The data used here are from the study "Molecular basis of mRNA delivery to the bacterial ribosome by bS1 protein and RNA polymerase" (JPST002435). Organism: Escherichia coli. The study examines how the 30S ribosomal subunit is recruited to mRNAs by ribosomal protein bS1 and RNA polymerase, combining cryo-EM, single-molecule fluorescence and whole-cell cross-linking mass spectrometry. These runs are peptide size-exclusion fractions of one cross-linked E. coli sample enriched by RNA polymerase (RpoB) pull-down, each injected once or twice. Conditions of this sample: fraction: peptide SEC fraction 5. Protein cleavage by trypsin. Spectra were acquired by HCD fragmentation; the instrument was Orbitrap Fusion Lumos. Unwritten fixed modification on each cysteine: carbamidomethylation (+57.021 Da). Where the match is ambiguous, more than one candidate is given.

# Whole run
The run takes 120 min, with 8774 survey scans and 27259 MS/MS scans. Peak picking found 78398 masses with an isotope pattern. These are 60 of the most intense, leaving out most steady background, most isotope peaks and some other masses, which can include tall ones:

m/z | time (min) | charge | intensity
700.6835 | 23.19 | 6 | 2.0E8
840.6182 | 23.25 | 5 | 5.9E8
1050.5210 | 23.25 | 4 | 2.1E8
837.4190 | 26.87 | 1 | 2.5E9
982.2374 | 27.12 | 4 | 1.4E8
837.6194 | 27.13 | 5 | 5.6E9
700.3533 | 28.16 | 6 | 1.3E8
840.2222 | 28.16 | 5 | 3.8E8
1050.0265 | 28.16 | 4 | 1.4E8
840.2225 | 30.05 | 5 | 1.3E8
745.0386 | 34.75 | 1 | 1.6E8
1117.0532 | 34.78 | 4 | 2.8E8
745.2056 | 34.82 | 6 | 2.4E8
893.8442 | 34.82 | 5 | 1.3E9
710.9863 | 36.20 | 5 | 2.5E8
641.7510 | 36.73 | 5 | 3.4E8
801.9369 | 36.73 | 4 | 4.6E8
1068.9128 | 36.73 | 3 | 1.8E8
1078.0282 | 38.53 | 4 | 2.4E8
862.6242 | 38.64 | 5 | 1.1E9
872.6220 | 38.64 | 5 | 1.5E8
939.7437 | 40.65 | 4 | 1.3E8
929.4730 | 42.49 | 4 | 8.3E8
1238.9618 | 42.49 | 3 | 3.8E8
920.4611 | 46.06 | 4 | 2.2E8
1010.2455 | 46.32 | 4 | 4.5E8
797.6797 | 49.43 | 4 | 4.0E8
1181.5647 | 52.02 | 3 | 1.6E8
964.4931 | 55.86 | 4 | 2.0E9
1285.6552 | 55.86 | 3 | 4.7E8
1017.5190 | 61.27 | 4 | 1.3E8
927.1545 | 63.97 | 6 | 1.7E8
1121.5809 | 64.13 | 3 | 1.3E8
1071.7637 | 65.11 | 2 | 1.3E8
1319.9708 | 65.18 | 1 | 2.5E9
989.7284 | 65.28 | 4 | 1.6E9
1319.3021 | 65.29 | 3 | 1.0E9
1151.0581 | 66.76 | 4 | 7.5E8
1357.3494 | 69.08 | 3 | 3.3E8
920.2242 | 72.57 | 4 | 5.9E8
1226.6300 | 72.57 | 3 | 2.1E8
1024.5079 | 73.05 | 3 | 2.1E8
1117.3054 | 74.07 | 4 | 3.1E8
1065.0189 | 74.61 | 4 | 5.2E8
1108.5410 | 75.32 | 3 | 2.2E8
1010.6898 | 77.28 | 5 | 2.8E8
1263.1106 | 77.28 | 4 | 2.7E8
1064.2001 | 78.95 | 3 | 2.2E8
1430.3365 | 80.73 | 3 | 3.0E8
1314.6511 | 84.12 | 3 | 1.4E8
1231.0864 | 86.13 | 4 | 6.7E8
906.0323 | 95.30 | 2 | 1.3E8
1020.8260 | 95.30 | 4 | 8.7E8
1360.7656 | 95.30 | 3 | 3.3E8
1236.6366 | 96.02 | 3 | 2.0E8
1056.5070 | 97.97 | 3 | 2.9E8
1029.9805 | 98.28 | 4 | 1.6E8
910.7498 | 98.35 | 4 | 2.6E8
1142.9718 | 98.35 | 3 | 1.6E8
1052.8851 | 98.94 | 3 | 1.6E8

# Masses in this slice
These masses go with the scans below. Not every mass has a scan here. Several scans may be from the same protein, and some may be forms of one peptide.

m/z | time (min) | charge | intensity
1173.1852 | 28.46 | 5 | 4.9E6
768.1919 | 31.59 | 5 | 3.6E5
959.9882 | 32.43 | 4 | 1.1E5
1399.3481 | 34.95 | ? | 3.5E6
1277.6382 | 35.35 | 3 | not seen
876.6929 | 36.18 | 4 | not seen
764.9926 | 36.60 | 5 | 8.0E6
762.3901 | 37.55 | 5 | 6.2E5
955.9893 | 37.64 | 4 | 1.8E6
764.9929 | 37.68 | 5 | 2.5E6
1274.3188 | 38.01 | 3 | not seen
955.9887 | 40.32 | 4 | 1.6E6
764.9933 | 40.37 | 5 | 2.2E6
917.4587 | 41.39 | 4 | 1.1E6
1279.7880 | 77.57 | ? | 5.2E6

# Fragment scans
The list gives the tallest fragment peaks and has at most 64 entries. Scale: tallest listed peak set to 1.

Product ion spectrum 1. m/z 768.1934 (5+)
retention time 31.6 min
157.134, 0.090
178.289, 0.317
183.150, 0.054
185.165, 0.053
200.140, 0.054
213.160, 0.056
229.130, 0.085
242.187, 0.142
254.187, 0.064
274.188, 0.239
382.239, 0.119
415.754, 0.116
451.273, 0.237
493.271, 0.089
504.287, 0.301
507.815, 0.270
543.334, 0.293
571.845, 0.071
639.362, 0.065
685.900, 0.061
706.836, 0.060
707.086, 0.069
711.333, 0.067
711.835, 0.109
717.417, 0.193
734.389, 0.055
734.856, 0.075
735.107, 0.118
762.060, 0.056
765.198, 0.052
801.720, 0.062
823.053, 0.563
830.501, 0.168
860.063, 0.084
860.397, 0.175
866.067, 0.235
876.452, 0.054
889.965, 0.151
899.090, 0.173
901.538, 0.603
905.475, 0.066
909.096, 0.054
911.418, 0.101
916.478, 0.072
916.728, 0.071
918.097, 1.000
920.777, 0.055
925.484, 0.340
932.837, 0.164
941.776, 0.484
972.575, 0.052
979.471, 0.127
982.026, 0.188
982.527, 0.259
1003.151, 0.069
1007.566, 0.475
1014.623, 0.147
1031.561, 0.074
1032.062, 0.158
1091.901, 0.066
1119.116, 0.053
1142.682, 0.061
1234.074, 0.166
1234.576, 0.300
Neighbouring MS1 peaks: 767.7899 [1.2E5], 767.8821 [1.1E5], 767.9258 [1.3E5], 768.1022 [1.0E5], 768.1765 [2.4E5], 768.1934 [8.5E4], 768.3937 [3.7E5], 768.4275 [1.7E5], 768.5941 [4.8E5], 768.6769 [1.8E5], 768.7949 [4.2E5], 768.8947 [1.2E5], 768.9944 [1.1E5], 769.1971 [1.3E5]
Marked peaks: 493.271 y8^2; 911.418 y15^2; 1234.074 y20^2; 823.053 y20^3; 866.067 y21^3 +E; 899.090 y22^3 +V; 918.097 y23^3 +G; 941.776 y24^3 +A; 979.471 y25^3 +I; 1003.151 y26^3 +A; 717.417 b7; 830.501 b8 +L; 415.754 b8^2; 901.538 b9 +A; 451.273 b9^2; 1014.623 b10 +I; 507.815 b10^2; 543.334 b11^2 +A; 1142.682 b12 +G; 571.845 b12^2; 685.900 b14^2 +VE; 1234.576 y20^2+i
First choice: KTSSLSILAIAGVEPYQEKPGEEYM[+15.9949]NE[+14.0157]AQLAHFR
Confidence in the match: 15%
Other candidates: KTSSLSILAIAGVEPYQEKPGE[+14.0157]EYM[+15.9949]NEAQLAHFR (10%); KTSSLSILAIAGVEPYQEKPGEE[+14.0157]YM[+15.9949]NEAQLAHFR (10%)
The peaks do not settle the modification site.
From: RNA polymerase-binding transcription factor DksA (dksA, P0ABS3), if the peptide is right

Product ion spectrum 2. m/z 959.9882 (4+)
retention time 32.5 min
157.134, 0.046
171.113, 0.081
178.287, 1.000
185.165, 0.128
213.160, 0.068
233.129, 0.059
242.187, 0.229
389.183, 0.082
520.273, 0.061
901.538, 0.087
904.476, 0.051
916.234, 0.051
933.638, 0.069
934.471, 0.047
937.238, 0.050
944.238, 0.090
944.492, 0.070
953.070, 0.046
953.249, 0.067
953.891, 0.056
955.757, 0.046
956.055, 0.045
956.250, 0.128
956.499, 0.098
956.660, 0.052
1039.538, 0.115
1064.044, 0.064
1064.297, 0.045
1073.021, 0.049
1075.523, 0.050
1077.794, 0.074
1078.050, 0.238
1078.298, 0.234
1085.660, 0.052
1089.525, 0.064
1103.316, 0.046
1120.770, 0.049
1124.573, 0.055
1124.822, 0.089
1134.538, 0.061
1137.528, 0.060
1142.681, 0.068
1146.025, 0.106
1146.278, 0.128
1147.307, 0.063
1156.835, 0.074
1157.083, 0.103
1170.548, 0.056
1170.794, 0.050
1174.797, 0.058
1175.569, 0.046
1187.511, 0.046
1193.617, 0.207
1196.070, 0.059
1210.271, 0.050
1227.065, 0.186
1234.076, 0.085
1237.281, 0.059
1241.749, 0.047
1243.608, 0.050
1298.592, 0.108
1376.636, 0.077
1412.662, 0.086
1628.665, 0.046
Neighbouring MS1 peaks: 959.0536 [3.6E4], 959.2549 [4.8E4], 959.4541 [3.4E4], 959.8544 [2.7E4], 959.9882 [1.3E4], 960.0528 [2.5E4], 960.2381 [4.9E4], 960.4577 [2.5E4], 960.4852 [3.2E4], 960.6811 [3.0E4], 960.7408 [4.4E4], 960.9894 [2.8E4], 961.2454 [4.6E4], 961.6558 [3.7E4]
Marked peaks: none made
First choice: none found

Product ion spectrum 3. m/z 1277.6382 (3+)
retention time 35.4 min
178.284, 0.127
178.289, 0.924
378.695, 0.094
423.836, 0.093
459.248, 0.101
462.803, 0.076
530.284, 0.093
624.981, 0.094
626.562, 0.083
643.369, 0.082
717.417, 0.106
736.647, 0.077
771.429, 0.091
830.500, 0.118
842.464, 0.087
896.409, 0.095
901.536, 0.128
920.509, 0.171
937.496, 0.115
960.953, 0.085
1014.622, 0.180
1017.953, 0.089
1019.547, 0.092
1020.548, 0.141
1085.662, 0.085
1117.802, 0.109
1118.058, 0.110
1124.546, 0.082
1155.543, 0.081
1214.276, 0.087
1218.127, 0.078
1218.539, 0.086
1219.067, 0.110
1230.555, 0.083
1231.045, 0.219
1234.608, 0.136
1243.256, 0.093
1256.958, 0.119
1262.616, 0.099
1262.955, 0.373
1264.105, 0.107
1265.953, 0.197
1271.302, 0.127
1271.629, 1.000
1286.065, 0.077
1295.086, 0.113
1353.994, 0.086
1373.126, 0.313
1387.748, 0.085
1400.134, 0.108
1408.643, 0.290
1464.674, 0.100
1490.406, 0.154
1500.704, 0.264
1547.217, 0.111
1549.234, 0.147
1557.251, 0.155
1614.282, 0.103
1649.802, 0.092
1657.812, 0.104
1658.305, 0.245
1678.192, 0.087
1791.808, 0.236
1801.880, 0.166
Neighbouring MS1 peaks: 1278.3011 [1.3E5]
Marked peaks: 459.248 y3 +HFR; 530.284 y4 +A; 643.369 y5 +L; 771.429 y6 +Q; 842.464 y7 +A; 1791.808 y15; 896.409 y15^2; 1231.045 y20^2; 1614.282 y28^2; 1657.812 y29^2 +S; 717.417 b7; 830.500 b8 +L; 901.536 b9 +A; 1014.622 b10 +I; 1085.662 b11 +A; 1400.134 y24-18^2; 1549.234 y27-17^2; 1271.629 parent-18^3; 1658.305 y29^2+i
First choice: KTSSLSILAIAGVEPYQEKPGEEYMNEAQLAHFR with an aluminium ion in place of three protons (+23.958 Da); the site is not settled
Confidence in the match: 40%
From: RNA polymerase-binding transcription factor DksA (dksA, P0ABS3), if the peptide is right

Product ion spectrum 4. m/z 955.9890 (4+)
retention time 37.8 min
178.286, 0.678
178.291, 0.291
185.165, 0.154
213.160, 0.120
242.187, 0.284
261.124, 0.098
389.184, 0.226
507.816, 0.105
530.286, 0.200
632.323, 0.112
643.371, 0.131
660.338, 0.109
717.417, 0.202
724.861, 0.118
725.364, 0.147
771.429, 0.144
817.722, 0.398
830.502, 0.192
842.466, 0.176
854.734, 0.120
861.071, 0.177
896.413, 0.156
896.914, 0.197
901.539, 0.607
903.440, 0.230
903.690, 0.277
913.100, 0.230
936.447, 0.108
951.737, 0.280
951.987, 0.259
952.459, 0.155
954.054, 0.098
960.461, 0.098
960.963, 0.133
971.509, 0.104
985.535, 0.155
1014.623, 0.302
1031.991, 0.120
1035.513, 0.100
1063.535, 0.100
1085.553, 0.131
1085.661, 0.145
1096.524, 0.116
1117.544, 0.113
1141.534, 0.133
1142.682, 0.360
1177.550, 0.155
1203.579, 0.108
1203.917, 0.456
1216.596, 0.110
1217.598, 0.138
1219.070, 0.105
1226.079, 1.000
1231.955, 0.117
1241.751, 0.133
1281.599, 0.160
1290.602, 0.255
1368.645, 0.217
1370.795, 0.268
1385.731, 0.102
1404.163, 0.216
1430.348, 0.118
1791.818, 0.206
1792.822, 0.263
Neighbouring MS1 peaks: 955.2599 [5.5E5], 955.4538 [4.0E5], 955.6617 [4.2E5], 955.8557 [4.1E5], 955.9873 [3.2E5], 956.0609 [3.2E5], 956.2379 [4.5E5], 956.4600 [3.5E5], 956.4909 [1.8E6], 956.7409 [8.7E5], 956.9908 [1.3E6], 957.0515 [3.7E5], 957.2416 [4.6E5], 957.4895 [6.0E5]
Marked peaks: 530.286 y4; 643.371 y5 +L; 771.429 y6 +Q; 842.466 y7 +A; 971.509 y8 +E; 1085.553 y9 +N; 1216.596 y10 +M; 1791.818 y15; 896.413 y15^2; 960.461 y16^2 +K; 1031.991 y17^2 +E[+14.0157]; 1177.550 y19^2 +YQ; 1226.079 y20^2 +P; 817.722 y20^3; 1290.602 y21^2 +E; 1368.645 y23^2 +GV; 1404.163 y24^2 +A; 936.447 y24^3; 1035.513 y27^3 +LAI; 717.417 b7; 830.502 b8 +L; 901.539 b9 +A; 1014.623 b10 +I; 507.816 b10^2; 1085.661 b11 +A; 1142.682 b12 +G; 1241.751 b13 +V; 1370.795 b14 +E; 1281.599 y21-18^2; 951.737 parent-17^4; 261.124 internal-PY; 389.184 internal-PYQ; 660.338 internal-PYQE[+14.0157]K; 896.914 y15^2+i; 951.987 parent-17^4+i; 960.963 y16^2+i; 1217.598 y10+i; 1792.822 y15+i
First choice: KTSSLSILAIAGVEPYQE[+14.0157]KPGEEYMNEAQLAHFR
Confidence in the match: 90%
From: RNA polymerase-binding transcription factor DksA (dksA, P0ABS3)

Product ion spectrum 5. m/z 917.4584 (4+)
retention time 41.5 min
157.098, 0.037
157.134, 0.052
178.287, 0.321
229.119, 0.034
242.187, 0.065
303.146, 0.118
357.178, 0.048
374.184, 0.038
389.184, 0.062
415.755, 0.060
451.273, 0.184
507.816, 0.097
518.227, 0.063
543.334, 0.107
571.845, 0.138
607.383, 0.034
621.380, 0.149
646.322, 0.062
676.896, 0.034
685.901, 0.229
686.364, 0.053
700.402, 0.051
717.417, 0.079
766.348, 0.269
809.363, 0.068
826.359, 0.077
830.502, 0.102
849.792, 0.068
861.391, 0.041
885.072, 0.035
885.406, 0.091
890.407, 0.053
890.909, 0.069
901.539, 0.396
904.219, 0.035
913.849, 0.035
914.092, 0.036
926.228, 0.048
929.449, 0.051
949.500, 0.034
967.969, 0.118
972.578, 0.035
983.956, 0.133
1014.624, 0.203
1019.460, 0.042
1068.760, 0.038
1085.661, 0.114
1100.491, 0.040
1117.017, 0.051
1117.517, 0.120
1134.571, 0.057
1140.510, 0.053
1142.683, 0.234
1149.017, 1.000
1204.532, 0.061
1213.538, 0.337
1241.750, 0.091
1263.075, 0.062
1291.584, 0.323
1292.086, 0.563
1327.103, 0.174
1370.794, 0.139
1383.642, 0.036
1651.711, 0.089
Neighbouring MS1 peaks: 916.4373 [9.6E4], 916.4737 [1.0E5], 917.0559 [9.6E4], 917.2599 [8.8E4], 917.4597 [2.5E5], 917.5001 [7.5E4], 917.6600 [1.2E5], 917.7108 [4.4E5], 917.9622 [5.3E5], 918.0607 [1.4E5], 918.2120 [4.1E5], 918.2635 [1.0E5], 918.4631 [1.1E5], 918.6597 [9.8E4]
Compared with scan 4, the neutral mass is about 154.12 Da lighter. Recurring here: that scan's b8, b9, b10, b10^2, b11, b12, b13 and b14. Shifted by that mass, divided by the ion's charge: that scan's y19^2 to 1100.491 (y18^2 here), y20^2 to 1149.017 (y19^2 here), y20^3 to 766.348 (y19^3 here), y21^2 to 1213.538 (y20^2 here), y23^2 to 1291.584 (y22^2 here).
Marked peaks: 303.146 y2 +HF; 374.184 y3 +A; 686.364 y6 +AQL; 929.449 y8 +NE; 1651.711 y14; 826.359 y14^2; 890.407 y15^2 +K; 1100.491 y18^2 +YQE; 1149.017 y19^2 +P; 766.348 y19^3; 1213.538 y20^2 +E; 809.363 y20^3; 1263.075 y21^2 +V; 1291.584 y22^2 +G; 861.391 y22^3; 1327.103 y23^2 +A; 885.072 y23^3; 1383.642 y24^2 +I; 717.417 b7; 830.502 b8 +L; 415.755 b8^2; 901.539 b9 +A; 451.273 b9^2; 1014.624 b10 +I; 507.816 b10^2; 1085.661 b11 +A; 543.334 b11^2; 1142.683 b12 +G; 571.845 b12^2; 1241.750 b13 +V; 621.380 b13^2; 1370.794 b14 +E; 685.901 b14^2; 1117.017 y19-64^2; 1140.510 y19-17^2; 1204.532 y20-18^2; 676.896 b14-18^2; 157.098 internal-GV; 229.119 internal-VE; 357.178 internal-AGVE; 389.184 internal-PYQ; 518.227 internal-EPYQ; 646.322 internal-PYQEK; 885.406 y23^3+i; 890.909 y15^2+i; 1117.517 y19-64^2+i; 1292.086 y22^2+i
First choice: KTSSLSILAIAGVEPYQEKPGEEYM[+15.9949]NEAQLAHF
Confidence in the match: 75%
Other candidates: KTSSLSILAIAGVEPYQEKP[+15.9949]GEEYMNEAQLAHF (15%)
The peaks do not settle the modification site.
From: RNA polymerase-binding transcription factor DksA (dksA, P0ABS3)

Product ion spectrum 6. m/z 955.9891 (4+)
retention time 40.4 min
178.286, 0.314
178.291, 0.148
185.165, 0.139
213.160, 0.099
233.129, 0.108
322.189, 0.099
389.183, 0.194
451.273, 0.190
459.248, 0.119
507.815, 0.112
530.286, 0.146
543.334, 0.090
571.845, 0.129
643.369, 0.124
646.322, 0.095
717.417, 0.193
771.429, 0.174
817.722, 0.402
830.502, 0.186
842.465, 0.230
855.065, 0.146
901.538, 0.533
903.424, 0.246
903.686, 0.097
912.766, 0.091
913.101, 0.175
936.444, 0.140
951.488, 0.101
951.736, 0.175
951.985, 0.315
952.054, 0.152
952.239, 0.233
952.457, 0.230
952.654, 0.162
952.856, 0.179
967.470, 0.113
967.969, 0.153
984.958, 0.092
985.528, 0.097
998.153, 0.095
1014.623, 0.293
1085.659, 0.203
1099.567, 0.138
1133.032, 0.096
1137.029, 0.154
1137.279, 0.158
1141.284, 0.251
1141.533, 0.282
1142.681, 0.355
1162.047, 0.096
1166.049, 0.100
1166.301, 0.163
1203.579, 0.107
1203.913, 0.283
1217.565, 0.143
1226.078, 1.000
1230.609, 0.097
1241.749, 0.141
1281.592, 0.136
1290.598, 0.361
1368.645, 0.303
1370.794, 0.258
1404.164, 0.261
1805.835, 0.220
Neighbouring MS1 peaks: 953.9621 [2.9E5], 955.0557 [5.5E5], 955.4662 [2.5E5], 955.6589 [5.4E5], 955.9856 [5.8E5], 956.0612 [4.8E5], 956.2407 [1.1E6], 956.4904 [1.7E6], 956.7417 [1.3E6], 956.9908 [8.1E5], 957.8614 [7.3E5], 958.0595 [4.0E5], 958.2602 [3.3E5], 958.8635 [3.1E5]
The same precursor as scan 4, but 3 min later. A modification may sit on another residue here, which would move the fragments between the two sites. The peaks in common include scan 4's y6, y7, y20^2, y20^3, y21^2, y23^2, y24^2 and y24^3.
Marked peaks: 322.189 y2 +FR; 459.248 y3 +H; 530.286 y4 +A; 643.369 y5 +L; 771.429 y6 +Q; 842.465 y7 +A; 985.528 y8 +E[+14.0157]; 1099.567 y9 +N; 1230.609 y10 +M; 1805.835 y15; 903.424 y15^2; 967.470 y16^2 +K; 1226.078 y20^2; 817.722 y20^3; 1290.598 y21^2 +E; 1368.645 y23^2 +GV; 912.766 y23^3; 1404.164 y24^2 +A; 936.444 y24^3; 717.417 b7; 830.502 b8 +L; 901.538 b9 +A; 451.273 b9^2; 1014.623 b10 +I; 507.815 b10^2; 1085.659 b11 +A; 543.334 b11^2; 1142.681 b12 +G; 571.845 b12^2; 1241.749 b13 +V; 1370.794 b14 +E; 1217.565 y20-17^2; 1281.592 y21-18^2; 951.488 parent-18^4; 951.736 parent-17^4; 389.183 internal-PYQ; 646.322 internal-PYQEK; 913.101 y23^3+i; 951.985 parent-17^4+i; 952.239 parent-17^4+2i; 967.969 y16^2+i
First choice: KTSSLSILAIAGVEPYQEKPGEEYMNE[+14.0157]AQLAHFR
Confidence in the match: 90%
From: RNA polymerase-binding transcription factor DksA (dksA, P0ABS3)

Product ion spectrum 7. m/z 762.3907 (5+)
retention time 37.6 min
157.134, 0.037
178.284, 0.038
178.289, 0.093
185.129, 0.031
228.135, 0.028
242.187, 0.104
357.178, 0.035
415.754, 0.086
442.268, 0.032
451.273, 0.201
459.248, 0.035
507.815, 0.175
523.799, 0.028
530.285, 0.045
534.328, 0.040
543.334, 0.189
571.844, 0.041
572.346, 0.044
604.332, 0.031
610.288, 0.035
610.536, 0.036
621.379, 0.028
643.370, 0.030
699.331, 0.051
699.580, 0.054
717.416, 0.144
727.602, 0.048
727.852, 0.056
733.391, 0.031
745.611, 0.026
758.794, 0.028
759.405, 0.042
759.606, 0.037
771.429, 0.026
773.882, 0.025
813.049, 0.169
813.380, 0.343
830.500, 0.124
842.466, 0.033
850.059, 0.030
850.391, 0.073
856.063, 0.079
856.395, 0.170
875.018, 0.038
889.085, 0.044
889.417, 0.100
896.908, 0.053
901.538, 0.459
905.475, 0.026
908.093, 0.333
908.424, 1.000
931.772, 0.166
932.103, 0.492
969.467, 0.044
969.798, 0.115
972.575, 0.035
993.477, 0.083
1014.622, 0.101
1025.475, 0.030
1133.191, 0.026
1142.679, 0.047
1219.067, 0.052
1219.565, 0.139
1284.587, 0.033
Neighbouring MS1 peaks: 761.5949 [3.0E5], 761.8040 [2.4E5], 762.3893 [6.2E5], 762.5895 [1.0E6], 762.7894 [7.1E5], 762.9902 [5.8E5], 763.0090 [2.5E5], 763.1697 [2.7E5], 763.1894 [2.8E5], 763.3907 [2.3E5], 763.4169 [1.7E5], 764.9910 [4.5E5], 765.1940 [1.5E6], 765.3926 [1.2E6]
Relative to scan 4, this peptide measures about 13.01 Da lighter. Shared peaks include scan 4's b9, b10, b10^2, b12, y4, y5, y6 and y7. Shifted by that mass, divided by the ion's charge: that scan's y17^2 to 1025.475, y20^2 to 1219.565, y20^3 to 813.380, y24^3 to 932.103.
Marked peaks: 459.248 y3 +HFR; 530.285 y4 +A; 643.370 y5 +L; 771.429 y6 +Q; 842.466 y7 +A; 896.908 y15^2; 1025.475 y17^2 +EK; 1219.565 y20^2 +PYQ; 813.380 y20^3; 856.395 y21^3 +E; 889.417 y22^3 +V; 908.424 y23^3 +G; 932.103 y24^3 +A; 969.798 y25^3 +I; 993.477 y26^3 +A; 604.332 b6; 717.416 b7 +I; 830.500 b8 +L; 415.754 b8^2; 901.538 b9 +A; 451.273 b9^2; 1014.622 b10 +I; 507.815 b10^2; 543.334 b11^2 +A; 1142.679 b12 +G; 571.844 b12^2; 621.379 b13^2 +V; 442.268 b9-18^2; 534.328 b11-18^2; 157.134 internal-LA-28; 185.129 internal-LA; 228.135 internal-AGV; 357.178 internal-AGVE; 572.346 b12^2+i
First choice: KTSSLSILAIAGVEPYQEKPGEEYMN[+0.9840]EAQLAHFR
Confidence in the match: 65%
Other candidates: KTSSLSILAIAGVEPYQEKPGEEYMNEAQLAHFR as its M+1 isotope (10%)
Either deamidation, or the instrument picked a heavier isotope.
From: RNA polymerase-binding transcription factor DksA (dksA, P0ABS3), if the peptide is right

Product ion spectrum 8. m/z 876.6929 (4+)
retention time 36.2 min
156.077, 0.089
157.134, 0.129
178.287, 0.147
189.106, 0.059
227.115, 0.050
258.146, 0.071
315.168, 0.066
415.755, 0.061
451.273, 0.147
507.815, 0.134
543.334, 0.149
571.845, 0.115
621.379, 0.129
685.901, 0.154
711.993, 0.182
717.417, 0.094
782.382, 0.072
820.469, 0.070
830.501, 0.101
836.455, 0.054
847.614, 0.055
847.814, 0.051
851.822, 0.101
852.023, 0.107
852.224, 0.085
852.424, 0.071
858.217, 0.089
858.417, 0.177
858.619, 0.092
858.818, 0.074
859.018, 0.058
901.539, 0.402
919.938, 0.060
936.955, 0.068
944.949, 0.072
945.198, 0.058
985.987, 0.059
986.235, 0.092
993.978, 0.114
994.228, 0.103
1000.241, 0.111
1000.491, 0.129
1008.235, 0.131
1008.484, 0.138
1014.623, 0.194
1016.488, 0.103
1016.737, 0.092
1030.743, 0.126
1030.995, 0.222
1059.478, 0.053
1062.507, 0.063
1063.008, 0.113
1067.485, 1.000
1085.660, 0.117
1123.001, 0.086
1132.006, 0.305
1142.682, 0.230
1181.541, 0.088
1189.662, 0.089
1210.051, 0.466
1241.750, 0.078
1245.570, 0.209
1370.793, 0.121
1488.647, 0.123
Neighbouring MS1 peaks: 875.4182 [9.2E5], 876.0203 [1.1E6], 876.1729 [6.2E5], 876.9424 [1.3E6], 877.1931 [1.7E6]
Relative to scan 4, this peptide measures about 317.18 Da lighter. Shared peaks include scan 4's b8, b9, b10, b10^2, b11, b12, b13 and b14. Moved by the same mass, divided by the ion's charge: scan 4's y20^2 to 1067.485 (y18^2 here), y20^3 to 711.993 (y18^3 here), y21^2 to 1132.006 (y19^2 here), y23^2 to 1210.051 (y21^2 here), y24^2 to 1245.570 (y22^2 here).
Marked peaks: 156.077 y1 +H; 227.115 y2 +A; 782.382 y7; 1488.647 y13; 1067.485 y18^2; 711.993 y18^3; 1132.006 y19^2 +E; 1181.541 y20^2 +V; 1210.051 y21^2 +G; 1245.570 y22^2 +A; 717.417 b7; 830.501 b8 +L; 415.755 b8^2; 901.539 b9 +A; 451.273 b9^2; 1014.623 b10 +I; 507.815 b10^2; 1085.660 b11 +A; 543.334 b11^2; 1142.682 b12 +G; 571.845 b12^2; 1241.750 b13 +V; 621.379 b13^2; 1370.793 b14 +E; 685.901 b14^2; 1123.001 y19-18^2; 258.146 internal-EK
First choice: KTSSLSILAIAGVEPYQEKPGEEYMNEAQLAH
Confidence in the match: 90%
From: RNA polymerase-binding transcription factor DksA (dksA, P0ABS3)

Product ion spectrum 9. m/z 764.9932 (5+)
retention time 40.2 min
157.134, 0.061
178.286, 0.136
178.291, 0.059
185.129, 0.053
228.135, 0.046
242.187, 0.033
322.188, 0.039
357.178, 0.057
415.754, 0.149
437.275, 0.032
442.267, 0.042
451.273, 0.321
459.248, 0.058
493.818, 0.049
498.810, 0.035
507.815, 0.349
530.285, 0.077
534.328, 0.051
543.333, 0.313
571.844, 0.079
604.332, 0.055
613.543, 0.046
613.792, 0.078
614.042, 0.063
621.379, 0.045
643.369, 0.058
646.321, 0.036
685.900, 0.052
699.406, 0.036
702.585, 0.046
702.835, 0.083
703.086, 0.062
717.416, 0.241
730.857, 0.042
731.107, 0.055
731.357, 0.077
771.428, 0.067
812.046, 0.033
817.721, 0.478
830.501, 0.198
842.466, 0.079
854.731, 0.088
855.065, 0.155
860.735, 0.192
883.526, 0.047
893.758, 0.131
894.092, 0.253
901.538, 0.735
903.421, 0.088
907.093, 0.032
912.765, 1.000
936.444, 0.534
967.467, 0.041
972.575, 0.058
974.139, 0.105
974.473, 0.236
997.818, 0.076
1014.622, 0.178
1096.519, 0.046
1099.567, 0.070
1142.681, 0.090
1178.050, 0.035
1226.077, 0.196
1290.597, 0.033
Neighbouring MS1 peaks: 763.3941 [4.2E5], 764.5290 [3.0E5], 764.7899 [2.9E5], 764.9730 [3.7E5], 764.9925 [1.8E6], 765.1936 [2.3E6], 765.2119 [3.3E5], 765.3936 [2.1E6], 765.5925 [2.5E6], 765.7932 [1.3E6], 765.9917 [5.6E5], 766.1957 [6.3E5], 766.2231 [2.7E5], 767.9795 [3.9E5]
Same neutral mass as scan 6, at another charge and at about the same time. Recurring here: that scan's y9, y15^2, y16^2, y20^2, y20^3, y21^2, y23^3 and y24^3.
Marked peaks: 322.188 y2 +FR; 459.248 y3 +H; 530.285 y4 +A; 643.369 y5 +L; 771.428 y6 +Q; 842.466 y7 +A; 1099.567 y9 +NE[+14.0157]; 903.421 y15^2; 967.467 y16^2 +K; 1226.077 y20^2; 817.721 y20^3; 1290.597 y21^2 +E; 860.735 y21^3; 893.758 y22^3 +V; 912.765 y23^3 +G; 936.444 y24^3 +A; 974.139 y25^3 +I; 997.818 y26^3 +A; 604.332 b6; 717.416 b7 +I; 830.501 b8 +L; 415.754 b8^2; 901.538 b9 +A; 451.273 b9^2; 1014.622 b10 +I; 507.815 b10^2; 543.333 b11^2 +A; 1142.681 b12 +G; 571.844 b12^2; 621.379 b13^2 +V; 685.900 b14^2 +E; 699.406 b7-18; 883.526 b9-18; 442.267 b9-18^2; 498.810 b10-18^2; 534.328 b11-18^2; 157.134 internal-LA-28; 185.129 internal-LA; 228.135 internal-AGV; 357.178 internal-AGVE; 646.321 internal-PYQEK; 894.092 y22^3+i; 974.473 y25^3+i
First choice: KTSSLSILAIAGVEPYQEKPGEEYMNE[+14.0157]AQLAHFR
Confidence in the match: 80%
From: RNA polymerase-binding transcription factor DksA (dksA, P0ABS3), if the peptide is right

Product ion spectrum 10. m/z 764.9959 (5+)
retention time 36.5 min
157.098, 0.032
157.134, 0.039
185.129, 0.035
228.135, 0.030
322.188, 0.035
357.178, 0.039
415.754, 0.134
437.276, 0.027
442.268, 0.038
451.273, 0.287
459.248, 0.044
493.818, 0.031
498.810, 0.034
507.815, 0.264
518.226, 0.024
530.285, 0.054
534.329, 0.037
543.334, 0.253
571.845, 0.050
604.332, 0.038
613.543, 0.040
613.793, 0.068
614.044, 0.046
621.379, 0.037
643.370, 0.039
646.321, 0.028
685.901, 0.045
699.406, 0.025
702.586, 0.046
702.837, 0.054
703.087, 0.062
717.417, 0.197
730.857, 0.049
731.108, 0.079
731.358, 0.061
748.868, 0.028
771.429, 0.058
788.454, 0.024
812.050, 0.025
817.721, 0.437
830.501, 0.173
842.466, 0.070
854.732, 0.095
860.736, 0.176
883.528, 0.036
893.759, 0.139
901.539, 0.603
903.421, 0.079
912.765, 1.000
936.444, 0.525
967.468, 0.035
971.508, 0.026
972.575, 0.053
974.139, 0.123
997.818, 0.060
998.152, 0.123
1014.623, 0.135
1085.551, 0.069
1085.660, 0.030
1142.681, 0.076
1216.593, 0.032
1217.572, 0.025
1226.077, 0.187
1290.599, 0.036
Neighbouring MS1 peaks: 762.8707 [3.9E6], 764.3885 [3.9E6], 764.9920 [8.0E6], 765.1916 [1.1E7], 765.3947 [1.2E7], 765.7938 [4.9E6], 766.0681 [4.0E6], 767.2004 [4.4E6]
Marked peaks: 322.188 y2 +FR; 459.248 y3 +H; 530.285 y4 +A; 643.370 y5 +L; 771.429 y6 +Q; 842.466 y7 +A; 971.508 y8 +E; 1085.551 y9 +N; 1216.593 y10 +M; 903.421 y15^2; 967.468 y16^2 +K; 1226.077 y20^2; 817.721 y20^3; 1290.599 y21^2 +E; 860.736 y21^3; 893.759 y22^3 +V; 912.765 y23^3 +G; 936.444 y24^3 +A; 974.139 y25^3 +I; 997.818 y26^3 +A; 604.332 b6; 717.417 b7 +I; 830.501 b8 +L; 415.754 b8^2; 901.539 b9 +A; 451.273 b9^2; 1014.623 b10 +I; 507.815 b10^2; 1085.660 b11 +A; 543.334 b11^2; 1142.681 b12 +G; 571.845 b12^2; 621.379 b13^2 +V; 685.901 b14^2 +E; 1217.572 y20-17^2; 699.406 b7-18; 883.528 b9-18; 442.268 b9-18^2; 498.810 b10-18^2; 534.329 b11-18^2; 157.098 internal-GV; 157.134 internal-LA-28; 185.129 internal-LA; 228.135 internal-AGV; 357.178 internal-AGVE; 518.226 internal-EPYQ; 646.321 internal-PYQEK; 998.152 y26^3+i
First choice: KTSSLSILAIAGVEPYQEKPGEE[+14.0157]YMNEAQLAHFR
Confidence in the match: 45%
Other candidates: KTSSLSILAIAGVEPYQEKPGE[+14.0157]EYMNEAQLAHFR (40%)
The peaks do not settle the modification site.
From: RNA polymerase-binding transcription factor DksA (dksA, P0ABS3)

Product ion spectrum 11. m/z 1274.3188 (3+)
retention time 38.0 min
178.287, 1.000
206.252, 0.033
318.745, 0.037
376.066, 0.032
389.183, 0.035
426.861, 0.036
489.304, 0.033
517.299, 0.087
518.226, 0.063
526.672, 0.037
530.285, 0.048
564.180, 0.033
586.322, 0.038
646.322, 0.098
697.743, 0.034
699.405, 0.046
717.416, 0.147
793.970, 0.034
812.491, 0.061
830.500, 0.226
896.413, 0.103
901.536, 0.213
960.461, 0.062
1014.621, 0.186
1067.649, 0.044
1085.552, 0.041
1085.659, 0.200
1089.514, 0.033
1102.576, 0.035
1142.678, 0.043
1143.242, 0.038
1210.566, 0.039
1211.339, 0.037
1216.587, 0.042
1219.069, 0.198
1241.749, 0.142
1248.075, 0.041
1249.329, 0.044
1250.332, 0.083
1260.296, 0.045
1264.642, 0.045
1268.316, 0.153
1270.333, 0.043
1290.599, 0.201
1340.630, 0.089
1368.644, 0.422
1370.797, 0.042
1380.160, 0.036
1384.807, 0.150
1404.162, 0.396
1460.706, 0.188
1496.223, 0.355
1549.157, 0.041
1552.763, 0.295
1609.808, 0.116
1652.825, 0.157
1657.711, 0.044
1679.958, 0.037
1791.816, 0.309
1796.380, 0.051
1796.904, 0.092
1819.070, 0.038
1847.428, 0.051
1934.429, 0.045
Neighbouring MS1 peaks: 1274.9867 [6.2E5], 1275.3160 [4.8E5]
Marked peaks: 530.285 y4; 1085.552 y9; 1216.587 y10 +M; 1791.816 y15; 896.413 y15^2; 960.461 y16^2 +K; 1219.069 y20^2; 1290.599 y21^2 +E[+14.0157]; 1368.644 y23^2 +GV; 1404.162 y24^2 +A; 1460.706 y25^2 +I; 1496.223 y26^2 +A; 1552.763 y27^2 +L; 1652.825 y29^2 +SI; 517.299 b5; 717.416 b7 +SI; 830.500 b8 +L; 901.536 b9 +A; 1014.621 b10 +I; 1085.659 b11 +A; 1142.678 b12 +G; 1241.749 b13 +V; 1384.807 b14 +E[+14.0157]; 1210.566 y20-17^2; 586.322 b6-18; 699.405 b7-18; 812.491 b8-18; 1067.649 b11-18; 489.304 a5; 1268.316 parent-18^3; 389.183 internal-PYQ; 518.226 internal-PYQE; 646.322 internal-PYQEK
First choice: KTSSLSILAIAGVE[+14.0157]PYQEKPGEEYMNEAQLAHFR
Confidence in the match: 40%
From: RNA polymerase-binding transcription factor DksA (dksA, P0ABS3), if the peptide is right

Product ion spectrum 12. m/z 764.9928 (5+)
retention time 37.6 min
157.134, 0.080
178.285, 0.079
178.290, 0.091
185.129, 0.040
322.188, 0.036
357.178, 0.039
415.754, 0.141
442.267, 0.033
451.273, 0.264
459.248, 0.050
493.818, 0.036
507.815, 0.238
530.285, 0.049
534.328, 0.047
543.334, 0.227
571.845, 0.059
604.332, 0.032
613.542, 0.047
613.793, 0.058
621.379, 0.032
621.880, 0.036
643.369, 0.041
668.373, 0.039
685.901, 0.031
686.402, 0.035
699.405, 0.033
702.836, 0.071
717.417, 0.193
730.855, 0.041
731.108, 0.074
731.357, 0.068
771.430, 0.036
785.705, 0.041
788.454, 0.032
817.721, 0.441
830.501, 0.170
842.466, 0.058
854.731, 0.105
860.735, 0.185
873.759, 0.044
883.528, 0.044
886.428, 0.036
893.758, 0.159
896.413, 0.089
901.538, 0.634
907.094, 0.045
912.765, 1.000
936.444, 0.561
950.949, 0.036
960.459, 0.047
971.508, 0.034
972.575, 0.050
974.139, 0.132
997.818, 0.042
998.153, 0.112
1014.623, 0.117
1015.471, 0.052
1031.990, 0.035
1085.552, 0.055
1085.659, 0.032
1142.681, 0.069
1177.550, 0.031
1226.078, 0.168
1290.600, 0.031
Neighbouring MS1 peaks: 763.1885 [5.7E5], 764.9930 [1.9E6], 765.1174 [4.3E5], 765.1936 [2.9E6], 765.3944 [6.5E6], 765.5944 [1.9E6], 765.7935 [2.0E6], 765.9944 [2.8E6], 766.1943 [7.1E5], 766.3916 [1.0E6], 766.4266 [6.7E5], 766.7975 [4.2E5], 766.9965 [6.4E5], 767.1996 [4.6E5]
Same neutral mass as scan 6, at another charge, but 3 min earlier. A modification may sit on another residue here, which would move the fragments between the two sites. Recurring here: that scan's y5, y6, y7, y20^2, y20^3, y21^2, y23^3 and y24^3.
Marked peaks: 322.188 y2 +FR; 459.248 y3 +H; 530.285 y4 +A; 643.369 y5 +L; 771.430 y6 +Q; 842.466 y7 +A; 971.508 y8 +E; 1085.552 y9 +N; 896.413 y15^2; 960.459 y16^2 +K; 1031.990 y17^2 +E[+14.0157]; 1177.550 y19^2 +YQ; 1226.078 y20^2 +P; 817.721 y20^3; 1290.600 y21^2 +E; 860.735 y21^3; 893.758 y22^3 +V; 912.765 y23^3 +G; 936.444 y24^3 +A; 974.139 y25^3 +I; 997.818 y26^3 +A; 604.332 b6; 717.417 b7 +I; 830.501 b8 +L; 415.754 b8^2; 901.538 b9 +A; 451.273 b9^2; 1014.623 b10 +I; 507.815 b10^2; 1085.659 b11 +A; 543.334 b11^2; 1142.681 b12 +G; 571.845 b12^2; 621.379 b13^2 +V; 685.901 b14^2 +E; 699.405 b7-18; 883.528 b9-18; 442.267 b9-18^2; 534.328 b11-18^2; 157.134 internal-LA-28; 185.129 internal-LA; 357.178 internal-AGVE; 621.880 b13^2+i; 686.402 b14^2+i; 998.153 y26^3+i
First choice: KTSSLSILAIAGVEPYQE[+14.0157]KPGEEYMNEAQLAHFR
Confidence in the match: 85%
From: RNA polymerase-binding transcription factor DksA (dksA, P0ABS3)

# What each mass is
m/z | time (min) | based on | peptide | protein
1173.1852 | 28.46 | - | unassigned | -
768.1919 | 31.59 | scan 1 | KTSSLSILAIAGVEPYQEKPGEEYM[+15.9949]NE[+14.0157]AQLAHFR (only a guess) | dksA, if the peptide is right
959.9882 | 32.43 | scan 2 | unassigned | -
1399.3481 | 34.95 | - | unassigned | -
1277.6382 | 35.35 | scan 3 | KTSSLSILAIAGVEPYQEKPGEEYMNEAQLAHFR plus an aluminium ion in place of three protons (+23.958 Da), site not determined (only a guess) | dksA, if the peptide is right
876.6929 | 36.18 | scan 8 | KTSSLSILAIAGVEPYQEKPGEEYMNEAQLAH | dksA
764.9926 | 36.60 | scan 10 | KTSSLSILAIAGVEPYQEKPGEE[+14.0157]YMNEAQLAHFR (site uncertain) | dksA
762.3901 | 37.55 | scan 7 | KTSSLSILAIAGVEPYQEKPGEEYMN[+0.9840]EAQLAHFR (uncertain) | dksA, if the peptide is right
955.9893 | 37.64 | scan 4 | KTSSLSILAIAGVEPYQE[+14.0157]KPGEEYMNEAQLAHFR | dksA
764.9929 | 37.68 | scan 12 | KTSSLSILAIAGVEPYQE[+14.0157]KPGEEYMNEAQLAHFR | dksA
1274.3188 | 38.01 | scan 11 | KTSSLSILAIAGVE[+14.0157]PYQEKPGEEYMNEAQLAHFR (only a guess) | dksA, if the peptide is right
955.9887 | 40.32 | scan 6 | KTSSLSILAIAGVEPYQEKPGEEYMNE[+14.0157]AQLAHFR | dksA
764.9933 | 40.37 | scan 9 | KTSSLSILAIAGVEPYQEKPGEEYMNE[+14.0157]AQLAHFR (uncertain) | dksA, if the peptide is right
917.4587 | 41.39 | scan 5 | KTSSLSILAIAGVEPYQEKPGEEYM[+15.9949]NEAQLAHF (site uncertain) | dksA
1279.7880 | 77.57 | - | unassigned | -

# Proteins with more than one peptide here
- Scans 4, 5, 6, 8, 10 and 12: 3 peptides of RNA polymerase-binding transcription factor DksA (dksA, P0ABS3). These scans cover residues 8-41 of its 151 residues. Scans 1, 3, 7, 9 and 11 may belong here too.